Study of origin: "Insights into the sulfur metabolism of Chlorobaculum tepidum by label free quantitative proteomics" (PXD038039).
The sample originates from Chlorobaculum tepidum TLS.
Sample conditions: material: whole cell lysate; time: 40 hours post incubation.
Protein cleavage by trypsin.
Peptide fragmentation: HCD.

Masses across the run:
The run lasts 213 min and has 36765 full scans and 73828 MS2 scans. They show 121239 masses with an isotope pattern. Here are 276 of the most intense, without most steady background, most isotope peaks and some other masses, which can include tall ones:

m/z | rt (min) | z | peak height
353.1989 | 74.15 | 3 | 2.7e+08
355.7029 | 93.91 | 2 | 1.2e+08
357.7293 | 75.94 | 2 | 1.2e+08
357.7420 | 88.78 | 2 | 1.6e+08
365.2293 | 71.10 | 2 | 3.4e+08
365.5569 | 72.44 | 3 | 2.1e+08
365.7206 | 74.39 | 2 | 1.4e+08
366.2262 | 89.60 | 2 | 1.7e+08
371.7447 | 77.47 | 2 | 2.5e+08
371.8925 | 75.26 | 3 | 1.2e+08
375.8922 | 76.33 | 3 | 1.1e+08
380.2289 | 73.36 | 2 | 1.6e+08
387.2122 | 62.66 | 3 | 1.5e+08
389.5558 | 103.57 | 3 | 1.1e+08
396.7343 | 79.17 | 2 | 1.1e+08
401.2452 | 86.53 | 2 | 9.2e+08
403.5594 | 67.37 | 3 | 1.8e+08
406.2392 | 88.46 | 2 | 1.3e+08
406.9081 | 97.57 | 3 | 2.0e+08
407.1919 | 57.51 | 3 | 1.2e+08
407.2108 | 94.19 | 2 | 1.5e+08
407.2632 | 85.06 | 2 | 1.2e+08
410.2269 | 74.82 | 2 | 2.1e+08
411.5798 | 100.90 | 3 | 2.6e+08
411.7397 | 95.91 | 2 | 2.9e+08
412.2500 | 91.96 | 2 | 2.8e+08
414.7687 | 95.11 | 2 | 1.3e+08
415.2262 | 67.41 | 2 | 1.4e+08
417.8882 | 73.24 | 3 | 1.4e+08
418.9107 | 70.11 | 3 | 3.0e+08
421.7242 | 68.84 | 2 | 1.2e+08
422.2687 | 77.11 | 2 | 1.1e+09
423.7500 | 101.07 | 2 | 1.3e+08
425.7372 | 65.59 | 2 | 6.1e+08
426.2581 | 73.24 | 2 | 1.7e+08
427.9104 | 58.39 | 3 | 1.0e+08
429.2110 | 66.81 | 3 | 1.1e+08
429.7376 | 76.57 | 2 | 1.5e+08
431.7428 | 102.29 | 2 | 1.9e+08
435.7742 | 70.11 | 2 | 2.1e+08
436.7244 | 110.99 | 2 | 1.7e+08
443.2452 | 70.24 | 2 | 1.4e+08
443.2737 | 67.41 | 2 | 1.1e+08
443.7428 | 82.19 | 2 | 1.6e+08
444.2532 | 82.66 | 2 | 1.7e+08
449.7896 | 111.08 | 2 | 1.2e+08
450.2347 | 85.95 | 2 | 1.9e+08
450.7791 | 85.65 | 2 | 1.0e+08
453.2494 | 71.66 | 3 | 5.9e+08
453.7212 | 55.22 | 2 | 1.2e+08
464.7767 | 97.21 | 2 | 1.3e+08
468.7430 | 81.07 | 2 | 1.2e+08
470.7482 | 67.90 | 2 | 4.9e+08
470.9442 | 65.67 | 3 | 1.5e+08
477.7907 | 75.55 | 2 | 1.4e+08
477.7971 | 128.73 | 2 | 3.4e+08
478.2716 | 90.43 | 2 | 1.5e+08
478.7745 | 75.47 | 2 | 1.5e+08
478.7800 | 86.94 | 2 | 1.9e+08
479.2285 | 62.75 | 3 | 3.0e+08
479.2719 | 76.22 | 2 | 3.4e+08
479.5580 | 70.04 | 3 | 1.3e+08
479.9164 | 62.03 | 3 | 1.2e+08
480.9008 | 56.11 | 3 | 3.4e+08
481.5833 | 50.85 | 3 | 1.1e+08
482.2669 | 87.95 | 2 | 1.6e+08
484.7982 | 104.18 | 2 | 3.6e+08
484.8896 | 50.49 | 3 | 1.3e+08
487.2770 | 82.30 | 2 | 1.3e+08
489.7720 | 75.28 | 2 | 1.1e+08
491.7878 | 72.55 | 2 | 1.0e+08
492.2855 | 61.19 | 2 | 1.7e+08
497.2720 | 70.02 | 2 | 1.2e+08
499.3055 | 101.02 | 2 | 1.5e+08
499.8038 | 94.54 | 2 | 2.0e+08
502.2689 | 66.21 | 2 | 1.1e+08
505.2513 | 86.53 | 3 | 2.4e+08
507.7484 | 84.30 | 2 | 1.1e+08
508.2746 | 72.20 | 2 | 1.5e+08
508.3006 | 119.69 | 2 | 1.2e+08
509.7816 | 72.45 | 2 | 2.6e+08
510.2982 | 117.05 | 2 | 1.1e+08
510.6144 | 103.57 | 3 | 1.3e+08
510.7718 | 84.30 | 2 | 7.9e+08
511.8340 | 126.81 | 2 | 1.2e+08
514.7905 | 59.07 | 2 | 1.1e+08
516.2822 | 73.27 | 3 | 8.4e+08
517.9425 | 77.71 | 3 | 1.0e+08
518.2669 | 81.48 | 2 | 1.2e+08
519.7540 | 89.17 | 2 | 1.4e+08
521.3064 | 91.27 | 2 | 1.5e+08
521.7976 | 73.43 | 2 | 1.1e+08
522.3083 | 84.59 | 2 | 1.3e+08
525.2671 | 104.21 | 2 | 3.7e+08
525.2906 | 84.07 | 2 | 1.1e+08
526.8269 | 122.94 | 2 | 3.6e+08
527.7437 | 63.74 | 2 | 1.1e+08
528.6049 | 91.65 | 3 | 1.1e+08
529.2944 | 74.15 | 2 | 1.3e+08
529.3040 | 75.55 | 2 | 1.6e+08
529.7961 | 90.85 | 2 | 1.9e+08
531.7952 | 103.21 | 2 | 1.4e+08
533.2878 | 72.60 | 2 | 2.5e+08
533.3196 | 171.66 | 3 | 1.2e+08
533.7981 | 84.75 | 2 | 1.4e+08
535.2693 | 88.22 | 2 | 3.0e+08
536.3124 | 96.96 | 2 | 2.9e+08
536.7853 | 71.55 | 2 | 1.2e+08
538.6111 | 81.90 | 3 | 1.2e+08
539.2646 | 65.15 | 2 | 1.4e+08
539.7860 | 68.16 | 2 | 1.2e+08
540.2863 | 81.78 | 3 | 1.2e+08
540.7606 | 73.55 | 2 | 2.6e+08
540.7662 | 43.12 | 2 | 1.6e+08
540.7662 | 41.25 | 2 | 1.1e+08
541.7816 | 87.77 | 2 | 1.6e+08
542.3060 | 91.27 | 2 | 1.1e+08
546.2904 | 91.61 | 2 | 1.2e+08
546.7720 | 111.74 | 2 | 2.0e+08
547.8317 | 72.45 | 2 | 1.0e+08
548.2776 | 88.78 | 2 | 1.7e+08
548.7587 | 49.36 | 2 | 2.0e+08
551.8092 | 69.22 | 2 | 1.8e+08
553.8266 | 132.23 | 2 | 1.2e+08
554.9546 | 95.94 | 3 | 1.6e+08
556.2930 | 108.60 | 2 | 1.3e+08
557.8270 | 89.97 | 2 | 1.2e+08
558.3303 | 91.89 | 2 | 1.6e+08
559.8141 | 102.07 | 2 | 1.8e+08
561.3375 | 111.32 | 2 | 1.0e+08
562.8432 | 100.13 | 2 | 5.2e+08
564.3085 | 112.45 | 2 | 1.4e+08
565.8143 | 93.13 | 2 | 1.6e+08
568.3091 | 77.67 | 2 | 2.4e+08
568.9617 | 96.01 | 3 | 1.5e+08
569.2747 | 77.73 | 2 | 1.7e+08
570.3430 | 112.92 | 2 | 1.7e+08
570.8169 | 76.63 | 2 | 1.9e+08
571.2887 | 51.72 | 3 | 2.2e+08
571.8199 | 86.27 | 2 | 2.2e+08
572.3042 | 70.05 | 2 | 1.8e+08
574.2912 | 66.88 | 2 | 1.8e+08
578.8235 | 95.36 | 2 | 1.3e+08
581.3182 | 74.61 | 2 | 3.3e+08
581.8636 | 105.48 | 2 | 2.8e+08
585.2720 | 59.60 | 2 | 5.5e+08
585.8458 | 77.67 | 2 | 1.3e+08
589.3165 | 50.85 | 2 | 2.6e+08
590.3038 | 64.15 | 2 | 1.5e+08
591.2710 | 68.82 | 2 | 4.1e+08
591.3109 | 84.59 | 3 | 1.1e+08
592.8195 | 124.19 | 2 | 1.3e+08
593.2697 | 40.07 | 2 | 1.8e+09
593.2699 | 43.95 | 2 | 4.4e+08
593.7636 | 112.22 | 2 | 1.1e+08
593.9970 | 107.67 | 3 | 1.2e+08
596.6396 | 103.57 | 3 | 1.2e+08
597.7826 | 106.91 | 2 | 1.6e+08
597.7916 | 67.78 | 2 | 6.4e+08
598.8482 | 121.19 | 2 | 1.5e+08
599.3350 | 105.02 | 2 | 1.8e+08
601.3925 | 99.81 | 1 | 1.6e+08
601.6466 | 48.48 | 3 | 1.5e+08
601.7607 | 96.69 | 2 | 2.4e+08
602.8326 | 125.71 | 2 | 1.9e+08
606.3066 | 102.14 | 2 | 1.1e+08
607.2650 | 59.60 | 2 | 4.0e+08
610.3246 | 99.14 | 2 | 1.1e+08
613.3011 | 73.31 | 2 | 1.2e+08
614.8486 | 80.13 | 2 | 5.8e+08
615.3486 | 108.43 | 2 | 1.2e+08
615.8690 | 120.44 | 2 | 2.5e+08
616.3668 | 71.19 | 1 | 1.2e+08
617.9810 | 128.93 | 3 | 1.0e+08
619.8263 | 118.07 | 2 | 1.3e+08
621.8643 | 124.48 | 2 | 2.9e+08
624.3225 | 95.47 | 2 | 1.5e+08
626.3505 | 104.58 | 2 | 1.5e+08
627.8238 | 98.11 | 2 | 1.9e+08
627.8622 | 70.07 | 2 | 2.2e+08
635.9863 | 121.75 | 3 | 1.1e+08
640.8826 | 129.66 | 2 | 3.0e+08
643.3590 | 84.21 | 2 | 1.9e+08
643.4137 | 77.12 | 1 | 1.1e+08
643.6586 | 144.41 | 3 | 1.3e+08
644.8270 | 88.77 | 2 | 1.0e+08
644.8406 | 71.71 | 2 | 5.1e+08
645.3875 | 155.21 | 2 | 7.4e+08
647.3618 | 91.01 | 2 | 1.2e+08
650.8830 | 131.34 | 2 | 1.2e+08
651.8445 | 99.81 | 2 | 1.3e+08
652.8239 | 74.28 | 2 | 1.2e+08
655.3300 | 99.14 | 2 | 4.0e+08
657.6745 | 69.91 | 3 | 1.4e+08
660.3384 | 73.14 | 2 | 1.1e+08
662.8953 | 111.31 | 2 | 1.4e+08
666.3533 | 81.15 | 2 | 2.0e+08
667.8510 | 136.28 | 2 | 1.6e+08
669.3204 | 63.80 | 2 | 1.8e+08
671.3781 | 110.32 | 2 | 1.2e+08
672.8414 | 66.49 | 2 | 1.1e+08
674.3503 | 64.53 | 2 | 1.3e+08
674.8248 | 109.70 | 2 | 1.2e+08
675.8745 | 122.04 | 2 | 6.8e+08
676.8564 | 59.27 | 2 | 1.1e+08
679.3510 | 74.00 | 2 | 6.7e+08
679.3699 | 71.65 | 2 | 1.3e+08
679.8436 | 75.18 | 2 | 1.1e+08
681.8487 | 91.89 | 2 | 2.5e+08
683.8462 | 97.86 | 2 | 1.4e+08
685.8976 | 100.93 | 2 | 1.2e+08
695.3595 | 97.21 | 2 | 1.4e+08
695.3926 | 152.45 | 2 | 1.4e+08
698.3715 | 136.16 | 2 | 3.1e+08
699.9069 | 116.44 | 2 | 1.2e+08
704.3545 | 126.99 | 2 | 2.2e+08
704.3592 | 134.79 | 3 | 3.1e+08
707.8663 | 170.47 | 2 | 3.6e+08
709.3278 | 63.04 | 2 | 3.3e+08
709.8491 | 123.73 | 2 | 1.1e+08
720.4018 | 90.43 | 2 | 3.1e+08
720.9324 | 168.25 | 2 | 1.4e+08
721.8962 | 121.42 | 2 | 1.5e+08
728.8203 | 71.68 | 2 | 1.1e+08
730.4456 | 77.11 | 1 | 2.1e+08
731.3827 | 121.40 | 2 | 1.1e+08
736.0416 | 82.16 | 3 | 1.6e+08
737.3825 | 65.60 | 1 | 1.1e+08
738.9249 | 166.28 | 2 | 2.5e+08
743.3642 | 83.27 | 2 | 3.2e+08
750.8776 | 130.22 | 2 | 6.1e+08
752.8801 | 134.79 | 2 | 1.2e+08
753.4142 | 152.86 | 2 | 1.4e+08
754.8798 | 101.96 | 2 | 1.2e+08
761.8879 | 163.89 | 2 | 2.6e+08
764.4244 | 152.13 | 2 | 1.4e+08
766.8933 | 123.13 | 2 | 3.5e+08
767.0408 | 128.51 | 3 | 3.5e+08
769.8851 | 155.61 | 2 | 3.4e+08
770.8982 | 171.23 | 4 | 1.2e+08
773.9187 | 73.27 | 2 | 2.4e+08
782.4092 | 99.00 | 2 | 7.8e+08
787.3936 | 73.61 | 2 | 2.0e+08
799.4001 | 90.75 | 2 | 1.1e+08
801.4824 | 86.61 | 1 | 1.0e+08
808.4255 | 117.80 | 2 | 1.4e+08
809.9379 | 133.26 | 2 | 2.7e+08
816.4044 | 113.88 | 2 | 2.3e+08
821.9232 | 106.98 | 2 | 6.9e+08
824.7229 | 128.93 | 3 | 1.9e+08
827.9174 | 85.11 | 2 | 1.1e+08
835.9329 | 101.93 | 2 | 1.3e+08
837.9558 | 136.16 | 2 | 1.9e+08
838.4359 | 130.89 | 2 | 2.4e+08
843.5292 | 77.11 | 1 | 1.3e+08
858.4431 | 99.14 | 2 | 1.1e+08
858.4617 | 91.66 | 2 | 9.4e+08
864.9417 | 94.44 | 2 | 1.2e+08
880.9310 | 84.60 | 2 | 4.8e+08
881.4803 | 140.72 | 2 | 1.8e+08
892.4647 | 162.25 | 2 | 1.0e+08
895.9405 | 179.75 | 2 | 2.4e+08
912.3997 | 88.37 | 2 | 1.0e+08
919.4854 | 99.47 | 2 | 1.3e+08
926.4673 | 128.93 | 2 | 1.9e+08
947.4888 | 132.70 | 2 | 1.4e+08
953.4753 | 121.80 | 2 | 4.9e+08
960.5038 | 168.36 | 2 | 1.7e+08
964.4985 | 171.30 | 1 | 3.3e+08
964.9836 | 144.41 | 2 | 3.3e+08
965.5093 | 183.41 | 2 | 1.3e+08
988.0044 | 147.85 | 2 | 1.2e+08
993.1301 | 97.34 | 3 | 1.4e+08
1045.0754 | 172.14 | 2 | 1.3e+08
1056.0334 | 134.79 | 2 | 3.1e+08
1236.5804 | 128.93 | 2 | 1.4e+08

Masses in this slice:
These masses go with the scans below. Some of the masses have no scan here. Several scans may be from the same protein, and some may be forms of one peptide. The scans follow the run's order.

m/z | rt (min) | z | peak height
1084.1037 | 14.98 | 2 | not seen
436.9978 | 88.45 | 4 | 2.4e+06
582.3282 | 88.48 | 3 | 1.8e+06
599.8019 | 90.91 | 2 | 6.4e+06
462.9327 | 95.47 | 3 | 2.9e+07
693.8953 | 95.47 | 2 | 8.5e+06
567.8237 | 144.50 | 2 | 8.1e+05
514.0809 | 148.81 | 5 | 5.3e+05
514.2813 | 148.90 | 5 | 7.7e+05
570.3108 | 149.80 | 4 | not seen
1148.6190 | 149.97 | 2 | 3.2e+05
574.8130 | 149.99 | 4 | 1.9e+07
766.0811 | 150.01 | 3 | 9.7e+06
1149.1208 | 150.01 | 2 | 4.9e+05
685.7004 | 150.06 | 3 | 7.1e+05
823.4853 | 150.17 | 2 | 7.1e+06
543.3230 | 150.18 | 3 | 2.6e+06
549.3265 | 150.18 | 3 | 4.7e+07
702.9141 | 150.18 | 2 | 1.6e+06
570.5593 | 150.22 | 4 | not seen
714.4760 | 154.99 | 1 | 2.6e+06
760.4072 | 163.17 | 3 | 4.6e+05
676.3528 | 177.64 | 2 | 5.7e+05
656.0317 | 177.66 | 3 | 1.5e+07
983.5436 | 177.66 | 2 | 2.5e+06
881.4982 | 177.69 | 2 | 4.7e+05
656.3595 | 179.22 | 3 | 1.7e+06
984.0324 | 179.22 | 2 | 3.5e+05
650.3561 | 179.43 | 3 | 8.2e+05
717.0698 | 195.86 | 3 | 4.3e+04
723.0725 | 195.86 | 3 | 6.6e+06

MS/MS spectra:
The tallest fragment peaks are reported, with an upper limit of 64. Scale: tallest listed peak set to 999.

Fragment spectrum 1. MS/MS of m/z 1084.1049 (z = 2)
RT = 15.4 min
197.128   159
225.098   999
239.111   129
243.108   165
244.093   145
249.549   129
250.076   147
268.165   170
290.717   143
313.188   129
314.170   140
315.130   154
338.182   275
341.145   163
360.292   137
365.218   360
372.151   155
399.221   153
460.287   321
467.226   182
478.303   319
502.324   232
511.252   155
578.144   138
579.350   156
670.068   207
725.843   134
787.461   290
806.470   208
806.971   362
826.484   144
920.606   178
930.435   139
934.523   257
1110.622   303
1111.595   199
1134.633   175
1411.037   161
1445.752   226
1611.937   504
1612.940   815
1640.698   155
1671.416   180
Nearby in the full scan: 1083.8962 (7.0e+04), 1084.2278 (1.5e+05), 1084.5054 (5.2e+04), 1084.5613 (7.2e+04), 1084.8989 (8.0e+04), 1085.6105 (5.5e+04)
Candidate: LGANEAPPAVITVFLGDLLEK - highly likely
Peak identities:
y4	502.32
y7	787.46
y8	934.52
y15	1611.94
y15++	806.47
b12	1134.63
b4-H2O	338.18
b5-H2O	467.23
internal-GAN	243.11
internal-PAV	268.17
internal-ANE	315.13
internal-PPAV	365.22
internal-GANE	372.15
internal-PPAVI	478.30
internal-PPAVIT	579.35
y15++ 13C	806.97
y15 13C	1612.94

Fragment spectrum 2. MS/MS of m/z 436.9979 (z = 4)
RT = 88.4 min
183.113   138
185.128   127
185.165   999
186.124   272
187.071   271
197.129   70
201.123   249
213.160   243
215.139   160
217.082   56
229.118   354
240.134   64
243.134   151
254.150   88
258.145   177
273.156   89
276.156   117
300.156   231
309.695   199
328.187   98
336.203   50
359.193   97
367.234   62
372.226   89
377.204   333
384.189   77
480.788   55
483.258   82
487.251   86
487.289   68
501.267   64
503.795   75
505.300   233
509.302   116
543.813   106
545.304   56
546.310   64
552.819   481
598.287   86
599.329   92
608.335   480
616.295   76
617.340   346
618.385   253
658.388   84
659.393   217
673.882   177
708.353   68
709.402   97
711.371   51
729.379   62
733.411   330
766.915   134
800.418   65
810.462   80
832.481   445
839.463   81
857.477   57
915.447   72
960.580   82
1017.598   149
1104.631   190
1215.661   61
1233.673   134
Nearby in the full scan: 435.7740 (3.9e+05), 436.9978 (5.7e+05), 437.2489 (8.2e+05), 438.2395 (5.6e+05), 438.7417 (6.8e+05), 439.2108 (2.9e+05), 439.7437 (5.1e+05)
Candidate: VLDAIESGKVDLKTEK - almost certain
Peak identities:
y2	276.16
y3	377.20
y4	505.30
y5	618.39
y5++	309.70
y6	733.41
y7	832.48
y8	960.58
y8++	480.79
y9	1017.60
y9++	509.30
y10	1104.63
y10++	552.82
y11	1233.67
y11++	617.34
y12++	673.88
y13++	709.40
y14++	766.92
b2	213.16
b3	328.19
y2-H2O	258.15
y3-H2O	359.19
y4-H2O	487.29
y10-H2O++	543.81
y11-H2O	1215.66
y11-H2O++	608.34
a2	185.17
internal-AI	185.13
internal-GK	186.12
internal-DA	187.07
internal-LD-CO	201.12
internal-IE-CO	215.14
internal-ES	217.08
internal-LD	229.12
internal-IE	243.13
internal-SGK	273.16
internal-LDA	300.16
internal-SGKV	372.23

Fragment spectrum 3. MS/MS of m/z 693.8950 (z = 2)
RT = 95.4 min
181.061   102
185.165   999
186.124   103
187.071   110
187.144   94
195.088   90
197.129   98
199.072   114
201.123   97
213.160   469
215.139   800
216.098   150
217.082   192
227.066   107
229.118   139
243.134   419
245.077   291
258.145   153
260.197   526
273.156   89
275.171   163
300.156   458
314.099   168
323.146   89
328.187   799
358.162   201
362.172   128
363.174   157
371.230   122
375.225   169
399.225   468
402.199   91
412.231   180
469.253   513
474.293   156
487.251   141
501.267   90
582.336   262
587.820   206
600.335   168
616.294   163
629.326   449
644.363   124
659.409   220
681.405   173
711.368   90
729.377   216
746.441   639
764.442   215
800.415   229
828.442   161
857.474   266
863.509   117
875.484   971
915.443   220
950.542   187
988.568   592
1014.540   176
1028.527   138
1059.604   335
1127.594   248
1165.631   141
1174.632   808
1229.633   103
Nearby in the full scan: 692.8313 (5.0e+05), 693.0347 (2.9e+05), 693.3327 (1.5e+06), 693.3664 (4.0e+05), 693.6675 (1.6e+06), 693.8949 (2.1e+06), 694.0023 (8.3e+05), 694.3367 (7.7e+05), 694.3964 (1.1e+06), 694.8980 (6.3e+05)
Against scan 2, this peptide measures about 358.19 Da lighter. The peaks in common include that scan's b2 and b3. Shifted by that mass: scan 2's y5 to 260.20 (y2 here), y6 to 375.23 (y3 here), y7 to 474.29 (y4 here), y9 to 659.41 (y6 here), y10 to 746.44 (y7 here).
Candidate: VLDAIESGKVDLK - almost certain
Peak identities:
y2	260.20
y3	375.23
y4	474.29
y6	659.41
y7	746.44
y8	875.48
y9	988.57
y10	1059.60
y11	1174.63
y11++	587.82
y12++	644.36
b2	213.16
b3	328.19
b4	399.23
b11	1127.59
y8-H2O	857.47
a2	185.17
a4	371.23
internal-GK	186.12
internal-DA	187.07
internal-ES-H2O	199.07
internal-LD-CO	201.12
internal-ES	217.08
internal-LD	229.12
internal-SGK	273.16
internal-LDA	300.16
internal-ESGK	402.20
Likely also present: LEDESAGFSQSVM[+15.9949]VIGHQK (3+, m/z 693.33): b2 243.13, y2 275.17, b3 358.16, y3 412.23, y4 469.25, y5 582.34, y6 681.41, y7 828.44, y9 1014.54, y11 1229.63

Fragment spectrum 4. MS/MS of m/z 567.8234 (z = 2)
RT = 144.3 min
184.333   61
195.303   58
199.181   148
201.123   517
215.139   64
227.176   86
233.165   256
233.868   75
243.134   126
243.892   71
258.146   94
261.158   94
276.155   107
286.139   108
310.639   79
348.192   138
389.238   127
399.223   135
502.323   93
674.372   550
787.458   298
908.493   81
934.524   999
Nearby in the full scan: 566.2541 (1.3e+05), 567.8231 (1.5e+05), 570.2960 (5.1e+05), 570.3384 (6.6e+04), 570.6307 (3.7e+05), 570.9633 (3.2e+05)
Relative to scan 1, the neutral mass is about 1032.56 Da lighter. The peaks in common include scan 1's y4, y7 and y8.
Candidate: TVFLGDLLEK - almost certain
Peak identities:
y2	276.16
y3	389.24
y4	502.32
y6	674.37
y7	787.46
y8	934.52
b2	201.12
b3	348.19
y2-H2O	258.15
internal-LL-CO	199.18
internal-LE-CO	215.14
internal-LL	227.18
internal-FL-CO	233.17
internal-LE	243.13
internal-FL	261.16
internal-LGD	286.14
internal-LGDL	399.22

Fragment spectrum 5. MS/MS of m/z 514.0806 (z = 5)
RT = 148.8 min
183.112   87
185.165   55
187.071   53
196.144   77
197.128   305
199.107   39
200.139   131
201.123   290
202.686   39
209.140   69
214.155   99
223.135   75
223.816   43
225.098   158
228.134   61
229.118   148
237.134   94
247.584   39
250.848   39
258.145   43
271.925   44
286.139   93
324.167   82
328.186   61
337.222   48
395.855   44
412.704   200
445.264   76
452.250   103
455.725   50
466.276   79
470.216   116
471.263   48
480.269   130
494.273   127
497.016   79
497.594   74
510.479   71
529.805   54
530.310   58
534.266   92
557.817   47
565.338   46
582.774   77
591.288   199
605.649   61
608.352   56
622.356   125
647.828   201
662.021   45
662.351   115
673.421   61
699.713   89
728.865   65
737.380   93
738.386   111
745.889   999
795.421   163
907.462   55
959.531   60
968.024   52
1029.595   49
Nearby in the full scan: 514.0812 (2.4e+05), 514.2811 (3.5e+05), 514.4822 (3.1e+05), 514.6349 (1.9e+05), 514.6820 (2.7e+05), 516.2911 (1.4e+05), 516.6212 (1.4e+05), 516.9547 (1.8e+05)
Candidate: QILDLGLSHVPVLNKDYTDRNR - almost certain
Peak identities:
y3	445.26
y3++	223.14
y6++	412.70
y7++	470.22
y8++	534.27
y9++	591.29
y10++	647.83
y12++	745.89
y12+++	497.59
y13++	795.42
y15++	907.46
y17+++	662.02
y18+++	699.71
y9-NH3++	582.77
y12-NH3++	737.38
b3-H2O	337.22
b4-H2O	452.25
b5-H2O	565.34
b6-H2O	622.36
b9-H2O	959.53
b9-H2O++	480.27
b10-H2O++	529.81
a2	214.16
prec-H2O^5	510.48
internal-LS-H2O	183.11
internal-VP	197.13
internal-LN-CO	200.14
internal-LS	201.12
internal-HV-CO	209.14
internal-SH	225.10
internal-LN	228.13
internal-LD	229.12
internal-HV	237.13
internal-GLS	258.15
internal-DLG	286.14
internal-SHV	324.17
b10-H2O++ 13C	530.31

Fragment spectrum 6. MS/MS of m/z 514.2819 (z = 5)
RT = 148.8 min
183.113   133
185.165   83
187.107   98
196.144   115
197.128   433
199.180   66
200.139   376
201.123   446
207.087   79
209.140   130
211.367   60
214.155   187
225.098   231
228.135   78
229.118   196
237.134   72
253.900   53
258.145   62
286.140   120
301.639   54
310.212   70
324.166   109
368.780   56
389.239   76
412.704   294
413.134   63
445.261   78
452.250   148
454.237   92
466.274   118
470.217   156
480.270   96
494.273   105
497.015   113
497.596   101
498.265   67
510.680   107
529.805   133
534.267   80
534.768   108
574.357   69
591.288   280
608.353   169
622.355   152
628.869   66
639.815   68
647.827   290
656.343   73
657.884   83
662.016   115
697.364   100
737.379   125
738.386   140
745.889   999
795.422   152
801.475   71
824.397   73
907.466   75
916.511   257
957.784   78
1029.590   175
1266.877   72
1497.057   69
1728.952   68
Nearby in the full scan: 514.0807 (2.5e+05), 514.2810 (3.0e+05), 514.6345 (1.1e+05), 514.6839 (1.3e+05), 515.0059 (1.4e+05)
Candidate: QILDLGLSHVPVLNKDYTDRNR picked at isotope +1 - almost certain
Peak identities:
y3	445.26
y6	824.40
y6++	412.70
y7++	470.22
y8++	534.27
y9++	591.29
y10++	647.83
y11++	697.36
y12++	745.89
y12+++	497.60
y13++	795.42
y15++	907.47
y17+++	662.02
y12-NH3++	737.38
b4-H2O	452.25
b6-H2O	622.36
b9-H2O++	480.27
b10-H2O++	529.81
a2	214.16
prec-NH3^5	510.68
internal-LS-H2O	183.11
internal-VP	197.13
internal-LN-CO	200.14
internal-LS	201.12
internal-SH-H2O	207.09
internal-HV-CO	209.14
internal-SH	225.10
internal-LN	228.14
internal-LD	229.12
internal-HV	237.13
internal-GLS	258.15
internal-DLG	286.14
internal-PVL	310.21
internal-SHV	324.17
y8++ 13C	534.77

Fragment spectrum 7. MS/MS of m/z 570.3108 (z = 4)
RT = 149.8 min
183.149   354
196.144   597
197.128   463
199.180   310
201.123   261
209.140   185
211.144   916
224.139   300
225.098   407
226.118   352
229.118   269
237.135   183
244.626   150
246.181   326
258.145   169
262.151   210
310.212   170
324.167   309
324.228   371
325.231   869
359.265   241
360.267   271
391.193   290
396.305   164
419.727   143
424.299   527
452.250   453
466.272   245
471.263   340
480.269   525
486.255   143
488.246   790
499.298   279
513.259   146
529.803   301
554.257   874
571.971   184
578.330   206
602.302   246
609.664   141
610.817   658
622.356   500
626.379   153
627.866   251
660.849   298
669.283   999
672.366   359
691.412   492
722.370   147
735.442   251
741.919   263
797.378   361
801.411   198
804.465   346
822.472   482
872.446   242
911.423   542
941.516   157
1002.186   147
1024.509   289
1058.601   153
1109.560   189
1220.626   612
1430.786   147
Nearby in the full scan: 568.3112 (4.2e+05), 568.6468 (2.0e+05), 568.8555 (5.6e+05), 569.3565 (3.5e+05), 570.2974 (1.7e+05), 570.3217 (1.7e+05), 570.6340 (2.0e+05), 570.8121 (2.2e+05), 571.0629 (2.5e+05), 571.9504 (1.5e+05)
Candidate: QILDLGLS[-18.0106]HVPVLNKDYTDR - about even / QILD[-18.0106]LGLSHVPVLNKDYTDR - less likely
Peak identities (top candidate):
y3	391.19
y4	554.26
y5	669.28
y6	797.38
y7	911.42
y8	1024.51
y10	1220.63
y10++	610.82
y12+++	486.26
b8	822.47
b9++	480.27
b10	1058.60
b10++	529.80
b11++	578.33
b12++	627.87
y10-NH3++	602.30
b2-H2O	224.14
b4-H2O	452.25
b6-H2O	622.36
b7-H2O	735.44
b8-H2O	804.47
b9-H2O	941.52
b9-H2O++	471.26
internal-VP	197.13
internal-LD-CO	201.12
internal-HV-CO	209.14
internal-LD	229.12
internal-HV	237.14
internal-PVL	310.21

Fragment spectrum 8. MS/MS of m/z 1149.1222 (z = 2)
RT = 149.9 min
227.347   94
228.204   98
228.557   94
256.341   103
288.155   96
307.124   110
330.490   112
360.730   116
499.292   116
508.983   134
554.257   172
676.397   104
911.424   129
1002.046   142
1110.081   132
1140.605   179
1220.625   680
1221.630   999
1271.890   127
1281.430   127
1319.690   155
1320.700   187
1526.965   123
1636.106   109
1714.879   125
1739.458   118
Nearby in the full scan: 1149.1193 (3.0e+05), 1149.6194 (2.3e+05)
Candidate: QILDLGLSHVPVLNKDYTDR picked at isotope +1 - about even
Peak identities:
y4	554.26
y7	911.42
y10	1220.63
y11	1319.69
y10 13C	1221.63
y11 13C	1320.70

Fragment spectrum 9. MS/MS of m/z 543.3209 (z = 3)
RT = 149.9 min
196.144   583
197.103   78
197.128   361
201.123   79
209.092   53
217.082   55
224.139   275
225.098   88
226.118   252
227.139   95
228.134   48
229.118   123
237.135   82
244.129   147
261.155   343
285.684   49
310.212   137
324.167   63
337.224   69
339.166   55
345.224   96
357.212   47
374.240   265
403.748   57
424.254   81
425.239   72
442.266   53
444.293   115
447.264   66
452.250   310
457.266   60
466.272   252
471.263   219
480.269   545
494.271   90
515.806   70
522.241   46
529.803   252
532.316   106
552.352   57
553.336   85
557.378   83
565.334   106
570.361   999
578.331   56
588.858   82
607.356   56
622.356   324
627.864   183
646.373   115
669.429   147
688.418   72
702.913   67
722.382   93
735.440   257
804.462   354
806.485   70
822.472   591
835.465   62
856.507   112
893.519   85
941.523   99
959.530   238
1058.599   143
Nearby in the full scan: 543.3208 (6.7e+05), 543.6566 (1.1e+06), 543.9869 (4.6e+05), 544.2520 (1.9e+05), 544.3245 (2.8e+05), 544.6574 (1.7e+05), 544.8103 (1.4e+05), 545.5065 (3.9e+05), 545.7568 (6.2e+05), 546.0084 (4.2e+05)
Candidate: unidentified

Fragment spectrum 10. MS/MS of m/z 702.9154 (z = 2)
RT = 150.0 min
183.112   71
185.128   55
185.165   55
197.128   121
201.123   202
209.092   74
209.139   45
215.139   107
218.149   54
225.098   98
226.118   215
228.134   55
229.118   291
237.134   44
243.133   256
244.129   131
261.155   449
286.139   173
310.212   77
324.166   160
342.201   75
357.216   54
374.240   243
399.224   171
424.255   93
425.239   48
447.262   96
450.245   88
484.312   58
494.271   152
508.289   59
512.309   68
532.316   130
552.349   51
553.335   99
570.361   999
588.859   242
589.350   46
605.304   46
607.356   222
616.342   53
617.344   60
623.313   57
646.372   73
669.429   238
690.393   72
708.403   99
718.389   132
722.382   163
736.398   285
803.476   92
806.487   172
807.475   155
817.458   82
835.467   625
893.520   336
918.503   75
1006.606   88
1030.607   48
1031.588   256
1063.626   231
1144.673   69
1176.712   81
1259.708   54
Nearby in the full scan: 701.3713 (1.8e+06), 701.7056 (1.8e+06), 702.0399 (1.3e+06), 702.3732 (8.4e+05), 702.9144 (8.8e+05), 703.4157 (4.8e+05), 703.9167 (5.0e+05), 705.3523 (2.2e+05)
Candidate: LDLGLSHVPVLNK - almost certain
Peak identities:
y2	261.16
y3	374.24
y5	570.36
y6	669.43
y7	806.49
y8	893.52
y8++	447.26
y9	1006.61
y10	1063.63
y10++	532.32
y11	1176.71
y11++	588.86
y12++	646.37
b2	229.12
b3	342.20
b4	399.22
b5	512.31
b7	736.40
b8	835.47
b10	1031.59
b11	1144.67
y2-NH3	244.13
y3-NH3	357.22
y5-NH3	553.34
b7-H2O	718.39
b8-H2O	817.46
a2	201.12
a5	484.31
a7	708.40
a8	807.48
internal-VP	197.13
internal-HV-CO	209.14
internal-SH	225.10
internal-LN	228.13
internal-HV	237.13
internal-DLG	286.14
internal-PVL	310.21
internal-SHV	324.17
internal-PVLN	424.26

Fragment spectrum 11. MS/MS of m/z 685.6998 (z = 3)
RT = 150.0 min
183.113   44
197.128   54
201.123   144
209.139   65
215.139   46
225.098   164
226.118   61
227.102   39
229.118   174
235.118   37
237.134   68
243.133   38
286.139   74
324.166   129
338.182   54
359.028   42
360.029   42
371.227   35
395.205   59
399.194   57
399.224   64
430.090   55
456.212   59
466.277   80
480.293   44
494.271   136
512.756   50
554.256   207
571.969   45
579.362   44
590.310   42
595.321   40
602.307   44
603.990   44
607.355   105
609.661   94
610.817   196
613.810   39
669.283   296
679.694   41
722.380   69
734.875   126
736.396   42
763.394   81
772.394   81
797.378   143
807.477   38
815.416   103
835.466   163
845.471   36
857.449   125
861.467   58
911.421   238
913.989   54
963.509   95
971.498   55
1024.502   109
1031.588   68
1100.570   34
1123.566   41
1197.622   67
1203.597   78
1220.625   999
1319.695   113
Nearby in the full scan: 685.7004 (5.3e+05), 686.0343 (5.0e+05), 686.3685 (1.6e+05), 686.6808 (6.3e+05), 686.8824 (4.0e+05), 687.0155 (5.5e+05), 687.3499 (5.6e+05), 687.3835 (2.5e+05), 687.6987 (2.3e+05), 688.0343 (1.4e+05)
Relative to scan 10, the neutral mass is about 650.26 Da heavier. Shared peaks include scan 10's b2, b4, b7, b8 and b10. Shifted by that mass, divided by the ion's charge: that scan's y2 to 911.42 (y7 here), y3 to 1024.50 (y8 here), y5 to 1220.63 (y10 here), y6 to 1319.70 (y11 here), y8++ to 772.39 (y13++ here).
Candidate: LDLGLSHVPVLNKDYTDR - almost certain
Peak identities:
y4	554.26
y5	669.28
y6	797.38
y6++	399.19
y7	911.42
y7++	456.21
y8	1024.50
y8++	512.76
y9	1123.57
y10	1220.63
y10++	610.82
y11	1319.70
y13++	772.39
y15++	857.45
y15+++	571.97
y16++	913.99
y16+++	609.66
y17++	971.50
b2	229.12
b4	399.22
b7	736.40
b8	835.47
b10	1031.59
y10-NH3	1203.60
y10-NH3++	602.31
y13-H2O++	763.39
a2	201.12
a4	371.23
a8	807.48
prec-H2O+++	679.69
internal-VP	197.13
internal-HV-CO	209.14
internal-SH	225.10
internal-HV	237.13
internal-DLG	286.14
internal-SHV	324.17
internal-LSH	338.18
internal-GLSH	395.21

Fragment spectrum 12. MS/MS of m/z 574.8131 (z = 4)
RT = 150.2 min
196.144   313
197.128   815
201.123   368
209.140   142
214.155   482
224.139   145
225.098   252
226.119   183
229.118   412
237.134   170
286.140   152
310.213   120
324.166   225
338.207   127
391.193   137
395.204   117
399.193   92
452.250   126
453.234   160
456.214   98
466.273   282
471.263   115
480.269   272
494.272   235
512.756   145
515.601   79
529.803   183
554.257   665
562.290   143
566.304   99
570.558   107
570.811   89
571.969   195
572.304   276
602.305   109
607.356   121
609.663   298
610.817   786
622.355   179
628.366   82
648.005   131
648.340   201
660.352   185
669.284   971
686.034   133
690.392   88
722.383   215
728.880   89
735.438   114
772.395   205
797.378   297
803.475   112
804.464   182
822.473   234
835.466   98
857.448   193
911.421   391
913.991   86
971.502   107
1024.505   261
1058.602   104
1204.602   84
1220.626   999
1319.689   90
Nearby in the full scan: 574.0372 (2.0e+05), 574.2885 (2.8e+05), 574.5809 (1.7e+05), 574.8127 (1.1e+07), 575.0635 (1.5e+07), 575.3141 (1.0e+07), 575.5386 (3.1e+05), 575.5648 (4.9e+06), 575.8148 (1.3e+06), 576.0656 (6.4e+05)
Compared with scan 11, the neutral mass is about 241.15 Da heavier. Recurring here: scan 11's y10++, y11, y13++, y15++, y15+++, y16++, y16+++ and y17++.
Candidate: QILDLGLSHVPVLNKDYTDR - almost certain
Peak identities:
y3	391.19
y4	554.26
y5	669.28
y6	797.38
y6++	399.19
y7	911.42
y7++	456.21
y8	1024.51
y8++	512.76
y9++	562.29
y10	1220.63
y10++	610.82
y11	1319.69
y11++	660.35
y12++	728.88
y13++	772.40
y15++	857.45
y15+++	571.97
y16++	913.99
y16+++	609.66
y17++	971.50
y17+++	648.01
y10-NH3++	602.31
b2-H2O	224.14
b3-NH3	338.21
b4-H2O	452.25
b4-NH3	453.23
b6-H2O	622.36
b7-H2O	735.44
b8-H2O	822.47
b9-H2O++	480.27
b10-H2O	1058.60
b10-H2O++	529.80
a2	214.16
prec-NH3++++	570.56
internal-VP	197.13
internal-LS	201.12
internal-HV-CO	209.14
internal-SH	225.10
internal-LD	229.12
internal-HV	237.13
internal-DLG	286.14
internal-PVL	310.21
internal-SHV	324.17
internal-GLSH	395.20
prec-NH3++++ 13C	570.81
y15+++ 13C	572.30
y17+++ 13C	648.34

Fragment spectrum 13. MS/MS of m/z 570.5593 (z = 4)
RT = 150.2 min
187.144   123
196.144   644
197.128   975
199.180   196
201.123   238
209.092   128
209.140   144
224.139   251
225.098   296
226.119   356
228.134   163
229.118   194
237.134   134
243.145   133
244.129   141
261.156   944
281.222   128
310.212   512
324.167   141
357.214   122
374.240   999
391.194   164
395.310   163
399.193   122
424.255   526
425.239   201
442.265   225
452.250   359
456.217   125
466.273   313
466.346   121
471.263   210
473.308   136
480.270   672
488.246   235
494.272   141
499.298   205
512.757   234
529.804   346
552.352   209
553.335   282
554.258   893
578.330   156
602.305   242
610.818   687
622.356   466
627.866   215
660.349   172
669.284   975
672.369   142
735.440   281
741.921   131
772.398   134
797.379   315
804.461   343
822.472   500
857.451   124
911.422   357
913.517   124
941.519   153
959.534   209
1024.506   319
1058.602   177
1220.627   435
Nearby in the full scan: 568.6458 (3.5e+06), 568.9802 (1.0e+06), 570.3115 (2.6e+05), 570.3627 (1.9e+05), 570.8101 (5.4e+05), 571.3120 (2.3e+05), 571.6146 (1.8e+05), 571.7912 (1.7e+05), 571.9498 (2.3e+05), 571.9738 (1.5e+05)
Against scan 12, the neutral mass is about 17.02 Da lighter. Shared peaks include scan 12's y7++, y8, y8++, y10, y10++, y11++, y13++ and y15++.
Candidate: [-17.0265]-QILDLGLSHVPVLNKDYTDR - highly likely
Peak identities:
y3	391.19
y4	554.26
y5	669.28
y6	797.38
y6++	399.19
y7	911.42
y7++	456.22
y8	1024.51
y8++	512.76
y10	1220.63
y10++	610.82
y11++	660.35
y13++	772.40
y15++	857.45
b14++	741.92
y10-NH3++	602.31
a2	197.13
a3	310.21
internal-SHV	324.17
internal-PVLN	424.26
internal-PVLNK	552.35

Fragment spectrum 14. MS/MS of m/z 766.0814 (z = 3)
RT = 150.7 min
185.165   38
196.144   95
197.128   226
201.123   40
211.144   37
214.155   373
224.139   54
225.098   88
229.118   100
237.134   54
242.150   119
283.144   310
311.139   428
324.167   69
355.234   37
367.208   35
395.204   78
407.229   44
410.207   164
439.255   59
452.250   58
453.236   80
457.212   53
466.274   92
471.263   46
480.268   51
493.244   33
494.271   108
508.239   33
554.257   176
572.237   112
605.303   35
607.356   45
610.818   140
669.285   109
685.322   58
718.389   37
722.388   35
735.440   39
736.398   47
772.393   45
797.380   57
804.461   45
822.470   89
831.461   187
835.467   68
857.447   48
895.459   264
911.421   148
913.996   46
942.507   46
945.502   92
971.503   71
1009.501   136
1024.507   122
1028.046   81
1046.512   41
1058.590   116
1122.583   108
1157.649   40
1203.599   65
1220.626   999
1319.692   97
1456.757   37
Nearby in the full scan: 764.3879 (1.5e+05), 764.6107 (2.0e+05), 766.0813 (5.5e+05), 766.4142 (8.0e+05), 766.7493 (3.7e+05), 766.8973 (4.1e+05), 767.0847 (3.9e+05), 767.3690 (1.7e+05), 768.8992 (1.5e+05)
Same neutral mass as scan 12, at another charge. Shared peaks include that scan's y8, y10, y10++, y11, y13++, y15++, y16++ and y17++.
Candidate: QILDLGLSHVPVLNKDYTDR - almost certain
Peak identities:
y4	554.26
y5	669.29
y6	797.38
y7	911.42
y8	1024.51
y10	1220.63
y10++	610.82
y11	1319.69
y12	1456.76
y13++	772.39
y15++	857.45
y16++	914.00
y17++	971.50
y18++	1028.05
b2	242.15
b3	355.23
y10-NH3	1203.60
b2-H2O	224.14
b4-H2O	452.25
b4-NH3	453.24
b7-H2O	735.44
b8-H2O	822.47
b9-H2O++	480.27
b10-H2O	1058.59
a2	214.16
internal-VP	197.13
internal-LS	201.12
internal-SH	225.10
internal-LD	229.12
internal-HV	237.13
internal-SHV	324.17
internal-GLSH	395.20
internal-KDYT	508.24
Likely also present: FYVLNPIIDYM[+15.9949]K (2+, m/z 766.40): b2 311.14, b3 410.21, y3 457.21, y4 572.24, y5 685.32, y7 895.46, y8 1009.50, y9 1122.58

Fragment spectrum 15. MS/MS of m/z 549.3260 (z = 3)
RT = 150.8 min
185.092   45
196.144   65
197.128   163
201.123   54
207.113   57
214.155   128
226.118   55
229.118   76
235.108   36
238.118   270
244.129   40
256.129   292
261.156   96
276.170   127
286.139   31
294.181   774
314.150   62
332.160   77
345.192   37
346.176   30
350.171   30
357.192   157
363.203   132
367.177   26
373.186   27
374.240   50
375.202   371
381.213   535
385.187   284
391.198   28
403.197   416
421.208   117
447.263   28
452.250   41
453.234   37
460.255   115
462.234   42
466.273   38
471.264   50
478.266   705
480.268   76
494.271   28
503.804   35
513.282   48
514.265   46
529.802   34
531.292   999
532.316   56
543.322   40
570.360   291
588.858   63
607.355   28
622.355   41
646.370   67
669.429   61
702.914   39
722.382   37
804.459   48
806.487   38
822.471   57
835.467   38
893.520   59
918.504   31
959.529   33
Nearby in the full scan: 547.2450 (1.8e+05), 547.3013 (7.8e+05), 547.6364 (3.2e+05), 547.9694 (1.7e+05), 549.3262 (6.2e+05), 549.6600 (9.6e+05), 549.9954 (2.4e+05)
Compared with scan 10, the neutral mass is about 241.14 Da heavier. The two peak together, so the shorter may have broken off the longer in the ion source. Shared peaks include scan 10's y5, y6, y7, y8, y8++, y10++, y11++ and y12++.
Candidate: QILDLGLSHVPVLNK - almost certain
Peak identities:
y2	261.16
y3	374.24
y5	570.36
y6	669.43
y7	806.49
y8	893.52
y8++	447.26
y9++	503.80
y10++	532.32
y11++	588.86
y12++	646.37
y13++	702.91
y2-NH3	244.13
b4-H2O	452.25
b4-NH3	453.23
b6-H2O	622.36
b8-H2O	822.47
b9-H2O	959.53
b9-H2O++	480.27
b10-H2O++	529.80
a2	214.16
prec-H2O+++	543.32

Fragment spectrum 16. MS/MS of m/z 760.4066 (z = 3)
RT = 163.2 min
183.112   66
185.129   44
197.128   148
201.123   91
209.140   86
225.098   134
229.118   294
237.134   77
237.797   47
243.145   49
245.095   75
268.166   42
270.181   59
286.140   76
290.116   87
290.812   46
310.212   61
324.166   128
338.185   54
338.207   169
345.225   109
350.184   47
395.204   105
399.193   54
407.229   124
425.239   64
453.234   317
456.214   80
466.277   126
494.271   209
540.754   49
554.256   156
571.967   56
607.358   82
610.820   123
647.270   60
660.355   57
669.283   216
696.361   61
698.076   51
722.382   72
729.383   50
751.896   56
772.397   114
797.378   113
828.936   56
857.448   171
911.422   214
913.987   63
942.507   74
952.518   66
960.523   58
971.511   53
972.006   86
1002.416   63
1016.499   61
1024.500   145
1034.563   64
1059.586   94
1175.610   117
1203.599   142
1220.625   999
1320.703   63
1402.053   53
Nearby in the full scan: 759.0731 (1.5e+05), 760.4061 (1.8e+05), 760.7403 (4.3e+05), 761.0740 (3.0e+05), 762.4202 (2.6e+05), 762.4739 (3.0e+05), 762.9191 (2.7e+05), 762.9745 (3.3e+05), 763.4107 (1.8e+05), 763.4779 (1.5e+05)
Same neutral mass as scan 13, in a different charge state, but 13 min later. Recurring here: scan 13's y7, y7++, y8, y10, y10++, y11++, y13++ and y15++.
Candidate: [-17.0265]-QILDLGLSHVPVLNKDYTDR - almost certain
Peak identities:
y4	554.26
y5	669.28
y6	797.38
y6++	399.19
y7	911.42
y7++	456.21
y8	1024.50
y10	1220.63
y10++	610.82
y11++	660.36
y13++	772.40
y14++	828.94
y15++	857.45
y16++	913.99
y17++	971.51
b3	338.21
b4	453.23
b9	960.52
b10	1059.59
y10-NH3	1203.60
b9-H2O	942.51
a2	197.13
a3	310.21
a4	425.24
internal-LS-H2O	183.11
internal-LS	201.12
internal-HV-CO	209.14
internal-SH	225.10
internal-LD	229.12
internal-HV	237.13
internal-NK	243.15
internal-DLG	286.14
internal-SHV	324.17
internal-LSH	338.19
internal-GLSH	395.20
y17++ 13C	972.01

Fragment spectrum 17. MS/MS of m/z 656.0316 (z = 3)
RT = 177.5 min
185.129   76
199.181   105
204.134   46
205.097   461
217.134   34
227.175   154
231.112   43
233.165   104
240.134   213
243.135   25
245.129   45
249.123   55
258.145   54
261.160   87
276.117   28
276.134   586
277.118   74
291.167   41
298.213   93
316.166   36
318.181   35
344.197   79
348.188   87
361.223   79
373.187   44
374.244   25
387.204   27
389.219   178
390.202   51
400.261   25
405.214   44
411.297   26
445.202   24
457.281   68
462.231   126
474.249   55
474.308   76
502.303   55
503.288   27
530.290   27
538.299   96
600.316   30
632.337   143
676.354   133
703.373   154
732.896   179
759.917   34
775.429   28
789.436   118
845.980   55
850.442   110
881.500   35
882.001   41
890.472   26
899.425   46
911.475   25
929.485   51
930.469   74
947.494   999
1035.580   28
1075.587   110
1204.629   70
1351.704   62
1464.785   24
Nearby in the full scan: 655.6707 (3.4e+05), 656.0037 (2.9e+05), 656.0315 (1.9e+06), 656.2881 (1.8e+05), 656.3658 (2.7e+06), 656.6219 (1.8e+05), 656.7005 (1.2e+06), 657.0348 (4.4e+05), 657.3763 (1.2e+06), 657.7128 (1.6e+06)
Candidate: GFALLLFEKPFAGINGSGK - almost certain
Peak identities:
y2	204.13
y3	291.17
y4	348.19
y5	462.23
y7	632.34
y8	703.37
y9	850.44
y10	947.49
y10++	474.25
y11	1075.59
y11++	538.30
y12	1204.63
y13	1351.70
y13++	676.35
y14	1464.79
y14++	732.90
y15++	789.44
y16++	845.98
y17++	881.50
b2	205.10
b3	276.13
b4	389.22
b5	502.30
y5-NH3	445.20
y10-H2O	929.49
y10-NH3	930.47
a4	361.22
a5	474.31
internal-AL	185.13
internal-LL-CO	199.18
internal-PF-CO	217.13
internal-LL	227.18
internal-LF-CO	233.17
internal-EK-H2O	240.13
internal-PF	245.13
internal-FE-CO	249.12
internal-EK	258.15
internal-LF	261.16
internal-FE	277.12
internal-ALL	298.21
internal-PFA	316.17
internal-PFAG	373.19
internal-LLF	374.24
internal-FEK-H2O	387.20
internal-LFE	390.20
internal-FEK	405.21
internal-ALLL	411.30
internal-LLFE	503.29
internal-PFAGIN	600.32
y17++ 13C	882.00

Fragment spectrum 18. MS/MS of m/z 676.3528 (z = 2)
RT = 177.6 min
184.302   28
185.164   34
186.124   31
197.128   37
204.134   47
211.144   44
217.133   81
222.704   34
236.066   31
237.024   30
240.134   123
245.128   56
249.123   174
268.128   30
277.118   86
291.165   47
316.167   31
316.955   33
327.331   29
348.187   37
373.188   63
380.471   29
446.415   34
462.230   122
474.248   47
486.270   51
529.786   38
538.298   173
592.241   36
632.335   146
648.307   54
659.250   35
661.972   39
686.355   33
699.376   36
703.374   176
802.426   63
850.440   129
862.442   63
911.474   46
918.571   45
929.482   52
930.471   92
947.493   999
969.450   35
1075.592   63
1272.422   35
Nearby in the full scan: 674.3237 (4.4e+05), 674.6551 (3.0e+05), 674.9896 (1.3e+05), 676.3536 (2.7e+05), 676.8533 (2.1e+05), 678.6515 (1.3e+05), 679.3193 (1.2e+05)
Relative to scan 17, this peptide measures about 614.38 Da lighter. The two peak together, so the shorter may have broken off the longer in the ion source. Recurring here: that scan's y5, y7, y8, y9, y10, y10++, y11 and y11++.
Candidate: FEKPFAGINGSGK - almost certain
Peak identities:
y2	204.13
y3	291.17
y4	348.19
y5	462.23
y7	632.34
y8	703.37
y9	850.44
y10	947.49
y10++	474.25
y11	1075.59
y11++	538.30
b2	277.12
y2-H2O	186.12
y10-H2O	929.48
y10-NH3	930.47
y11-NH3++	529.79
a2	249.12
internal-PF-CO	217.13
internal-PF	245.13
internal-PFA	316.17
internal-PFAG	373.19
internal-PFAGI	486.27

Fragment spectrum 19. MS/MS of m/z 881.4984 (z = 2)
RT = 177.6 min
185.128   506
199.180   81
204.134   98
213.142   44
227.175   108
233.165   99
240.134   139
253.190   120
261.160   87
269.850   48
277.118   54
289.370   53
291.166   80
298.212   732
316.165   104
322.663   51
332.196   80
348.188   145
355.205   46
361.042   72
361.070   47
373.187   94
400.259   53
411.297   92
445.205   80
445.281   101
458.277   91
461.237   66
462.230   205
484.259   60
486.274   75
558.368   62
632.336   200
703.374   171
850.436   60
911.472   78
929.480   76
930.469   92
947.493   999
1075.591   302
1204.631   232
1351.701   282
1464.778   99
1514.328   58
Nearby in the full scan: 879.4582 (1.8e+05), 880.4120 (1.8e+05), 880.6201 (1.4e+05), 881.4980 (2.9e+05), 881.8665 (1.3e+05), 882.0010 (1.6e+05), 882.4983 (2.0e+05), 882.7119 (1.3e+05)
Compared with scan 17, this peptide measures about 204.09 Da lighter. The two peak together, so the shorter may have broken off the longer in the ion source. The peaks in common include that scan's y7, y8, y9, y10, y11, y12, y13 and y14. Moved by the same mass: that scan's b4 to 185.13 (b2 here), b5 to 298.21 (b3 here).
Candidate: ALLLFEKPFAGINGSGK - almost certain
Peak identities:
y2	204.13
y3	291.17
y4	348.19
y5	462.23
y7	632.34
y8	703.37
y9	850.44
y10	947.49
y11	1075.59
y12	1204.63
y13	1351.70
y14	1464.78
b2	185.13
b3	298.21
b4	411.30
b5	558.37
y5-NH3	445.21
y10-H2O	929.48
y10-NH3	930.47
internal-LL-CO	199.18
internal-LL	227.18
internal-LF-CO	233.17
internal-LF	261.16
internal-FE	277.12
internal-PFA	316.17
internal-PFAG	373.19
internal-PFAGI	486.27

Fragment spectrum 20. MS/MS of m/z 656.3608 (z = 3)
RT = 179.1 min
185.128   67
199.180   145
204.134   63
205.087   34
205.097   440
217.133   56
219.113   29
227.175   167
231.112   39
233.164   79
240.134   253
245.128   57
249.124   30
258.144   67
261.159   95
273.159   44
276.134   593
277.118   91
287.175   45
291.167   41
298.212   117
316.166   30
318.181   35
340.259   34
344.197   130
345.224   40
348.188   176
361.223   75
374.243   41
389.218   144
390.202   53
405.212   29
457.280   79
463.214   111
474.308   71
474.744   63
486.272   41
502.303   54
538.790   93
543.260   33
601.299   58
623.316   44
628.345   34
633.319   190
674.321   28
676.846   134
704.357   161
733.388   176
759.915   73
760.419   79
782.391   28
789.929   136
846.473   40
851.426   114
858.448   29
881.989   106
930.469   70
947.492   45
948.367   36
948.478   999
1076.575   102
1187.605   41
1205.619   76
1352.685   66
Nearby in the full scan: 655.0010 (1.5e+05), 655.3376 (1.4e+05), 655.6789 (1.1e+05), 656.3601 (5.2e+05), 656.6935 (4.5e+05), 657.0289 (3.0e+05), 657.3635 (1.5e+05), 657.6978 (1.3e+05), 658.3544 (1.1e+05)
Against scan 17, this peptide measures about 0.99 Da heavier. Shared peaks include that scan's b2, b3, b4, b5, y2, y3 and y4. Shifted by that mass: that scan's y5 to 463.21, y7 to 633.32, y8 to 704.36, y9 to 851.43, y10 to 948.48.
Candidate: GFALLLFEKPFAGIN[+0.9840]GSGK - almost certain
Peak identities:
y2	204.13
y3	291.17
y4	348.19
y5	463.21
y7	633.32
y8	704.36
y9	851.43
y10	948.48
y10++	474.74
y11	1076.58
y11++	538.79
y12	1205.62
y13	1352.69
y13++	676.85
y14++	733.39
y15++	789.93
y16++	846.47
y17++	881.99
b2	205.10
b3	276.13
b4	389.22
b5	502.30
y3-H2O	273.16
y10-H2O	930.47
y12-H2O	1187.61
a4	361.22
a5	474.31
internal-AL	185.13
internal-LL-CO	199.18
internal-PF-CO	217.13
internal-FA	219.11
internal-LL	227.18
internal-LF-CO	233.16
internal-EK-H2O	240.13
internal-PF	245.13
internal-FE-CO	249.12
internal-EK	258.14
internal-LF	261.16
internal-FE	277.12
internal-ALL	298.21
internal-PFA	316.17
internal-LLL	340.26
internal-LLF	374.24
internal-LFE	390.20
internal-FEK	405.21
internal-PFAGI	486.27
internal-PFAGIN[+0.9840]	601.30

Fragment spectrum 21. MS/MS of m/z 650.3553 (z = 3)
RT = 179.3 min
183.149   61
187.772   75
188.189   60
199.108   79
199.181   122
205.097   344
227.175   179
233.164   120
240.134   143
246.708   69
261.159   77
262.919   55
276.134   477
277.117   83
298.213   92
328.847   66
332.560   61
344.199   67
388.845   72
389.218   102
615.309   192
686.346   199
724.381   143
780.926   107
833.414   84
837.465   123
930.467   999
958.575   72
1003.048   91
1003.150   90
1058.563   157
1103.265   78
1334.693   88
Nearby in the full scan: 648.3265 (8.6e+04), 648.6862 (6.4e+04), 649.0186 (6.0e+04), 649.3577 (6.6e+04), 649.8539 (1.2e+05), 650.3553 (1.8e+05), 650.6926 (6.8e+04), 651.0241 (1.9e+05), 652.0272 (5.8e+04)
Compared with scan 17, this peptide measures about 17.03 Da lighter. The peaks in common include scan 17's b2, b3 and b4. Shifted by that mass: scan 17's y7 to 615.31, y8 to 686.35, y9 to 833.41, y10 to 930.47, y11 to 1058.56.
Candidate: GFALLLFEKPFAGIN[-17.0265]GSGK - more likely than not
Peak identities:
y7	615.31
y8	686.35
y9	833.41
y10	930.47
y11	1058.56
y14++	724.38
y15++	780.93
y16++	837.47
b2	205.10
b3	276.13
b4	389.22
internal-LL-CO	199.18
internal-LL	227.18
internal-LF-CO	233.16
internal-LF	261.16
internal-FE	277.12
internal-ALL	298.21

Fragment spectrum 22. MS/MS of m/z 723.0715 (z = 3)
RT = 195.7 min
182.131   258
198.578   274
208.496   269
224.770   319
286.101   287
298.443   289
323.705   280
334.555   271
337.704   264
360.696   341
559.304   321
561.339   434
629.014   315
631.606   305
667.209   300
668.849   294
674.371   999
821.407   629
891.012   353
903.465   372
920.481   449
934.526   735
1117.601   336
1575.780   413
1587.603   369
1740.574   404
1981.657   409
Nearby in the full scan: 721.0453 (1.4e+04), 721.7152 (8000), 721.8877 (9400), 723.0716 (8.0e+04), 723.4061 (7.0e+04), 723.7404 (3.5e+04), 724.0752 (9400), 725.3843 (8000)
Candidate: LGANEAPPAVITVFLGDLLEK - about even
Peak identities:
y6	674.37
y8	934.53
b9	821.41
b10	920.48
y10-NH3++	559.30
b10-NH3	903.47
b12-NH3	1117.60

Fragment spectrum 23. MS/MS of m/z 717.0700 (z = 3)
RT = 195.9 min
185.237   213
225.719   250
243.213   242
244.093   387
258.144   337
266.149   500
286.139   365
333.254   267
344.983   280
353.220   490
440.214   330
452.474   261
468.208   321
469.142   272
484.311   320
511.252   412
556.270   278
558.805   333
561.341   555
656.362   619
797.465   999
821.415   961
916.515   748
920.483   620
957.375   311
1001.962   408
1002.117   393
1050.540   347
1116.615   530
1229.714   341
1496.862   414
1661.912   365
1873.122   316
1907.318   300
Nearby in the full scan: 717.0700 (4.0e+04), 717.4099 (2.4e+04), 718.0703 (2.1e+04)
Candidate: LGANEAPPAVITVFLGDLLE[-18.0106]K - less likely
Peak identities:
y2	258.14
y4	484.31
y6	656.36
y8	916.52
y10	1116.62
y11	1229.71
y14	1496.86
y15++	797.47
b6	556.27
b9	821.42
b10	920.48
y3-H2O	353.22
b5-NH3	468.21
internal-NE	244.09
internal-APP	266.15
internal-LGD	286.14

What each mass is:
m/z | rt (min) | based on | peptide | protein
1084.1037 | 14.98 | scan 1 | LGANEAPPAVITVFLGDLLEK | glnA
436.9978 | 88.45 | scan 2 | VLDAIESGKVDLKTEK | glnA
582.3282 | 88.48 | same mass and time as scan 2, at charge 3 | VLDAIESGKVDLKTEK | glnA
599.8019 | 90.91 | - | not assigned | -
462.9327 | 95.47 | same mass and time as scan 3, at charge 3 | VLDAIESGKVDLK | glnA
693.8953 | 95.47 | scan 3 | VLDAIESGKVDLK | glnA
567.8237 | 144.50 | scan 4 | TVFLGDLLEK | glnA
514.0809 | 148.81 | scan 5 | QILDLGLSHVPVLNKDYTDRNR | glnA
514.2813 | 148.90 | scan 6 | QILDLGLSHVPVLNKDYTDRNR picked at isotope +1 | glnA
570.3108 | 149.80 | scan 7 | QILDLGLS[-18.0106]HVPVLNKDYTDR (site uncertain) | glnA
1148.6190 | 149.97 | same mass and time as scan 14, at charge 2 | QILDLGLSHVPVLNKDYTDR | glnA
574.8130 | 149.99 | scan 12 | QILDLGLSHVPVLNKDYTDR | glnA
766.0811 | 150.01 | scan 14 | QILDLGLSHVPVLNKDYTDR | glnA
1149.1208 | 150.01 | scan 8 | QILDLGLSHVPVLNKDYTDR picked at isotope +1 (uncertain) | glnA, if the peptide is right
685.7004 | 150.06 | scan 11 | LDLGLSHVPVLNKDYTDR | glnA
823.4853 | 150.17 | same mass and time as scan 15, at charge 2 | QILDLGLSHVPVLNK | glnA
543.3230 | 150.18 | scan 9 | not assigned | -
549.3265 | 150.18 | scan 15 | QILDLGLSHVPVLNK | glnA
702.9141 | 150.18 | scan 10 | LDLGLSHVPVLNK | glnA
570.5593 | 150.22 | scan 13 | [-17.0265]-QILDLGLSHVPVLNKDYTDR | glnA
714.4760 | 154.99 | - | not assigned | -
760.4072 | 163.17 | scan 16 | [-17.0265]-QILDLGLSHVPVLNKDYTDR | glnA
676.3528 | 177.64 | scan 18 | FEKPFAGINGSGK | glnA
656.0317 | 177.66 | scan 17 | GFALLLFEKPFAGINGSGK | glnA
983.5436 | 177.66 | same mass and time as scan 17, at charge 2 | GFALLLFEKPFAGINGSGK | glnA
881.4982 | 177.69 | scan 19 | ALLLFEKPFAGINGSGK | glnA
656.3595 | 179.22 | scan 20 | GFALLLFEKPFAGIN[+0.9840]GSGK | glnA
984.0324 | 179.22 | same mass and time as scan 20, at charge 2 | GFALLLFEKPFAGIN[+0.9840]GSGK | glnA
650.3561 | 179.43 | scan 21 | GFALLLFEKPFAGIN[-17.0265]GSGK (uncertain) | glnA, if the peptide is right
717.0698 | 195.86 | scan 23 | LGANEAPPAVITVFLGDLLE[-18.0106]K (only a guess) | glnA, if the peptide is right
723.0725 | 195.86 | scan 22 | LGANEAPPAVITVFLGDLLEK (uncertain) | glnA, if the peptide is right

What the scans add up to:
- Scans 1, 2, 3, 4, 5, 6, 7, 10, 11, 12, 13, 14, 15, 16, 17, 18, 19 and 20: 12 peptides of Glutamine synthetase (glnA, Q8KCK4). These scans cover residues 310-328 and 386-444 of its 714 residues. Scans 8, 21, 22 and 23 may belong here too.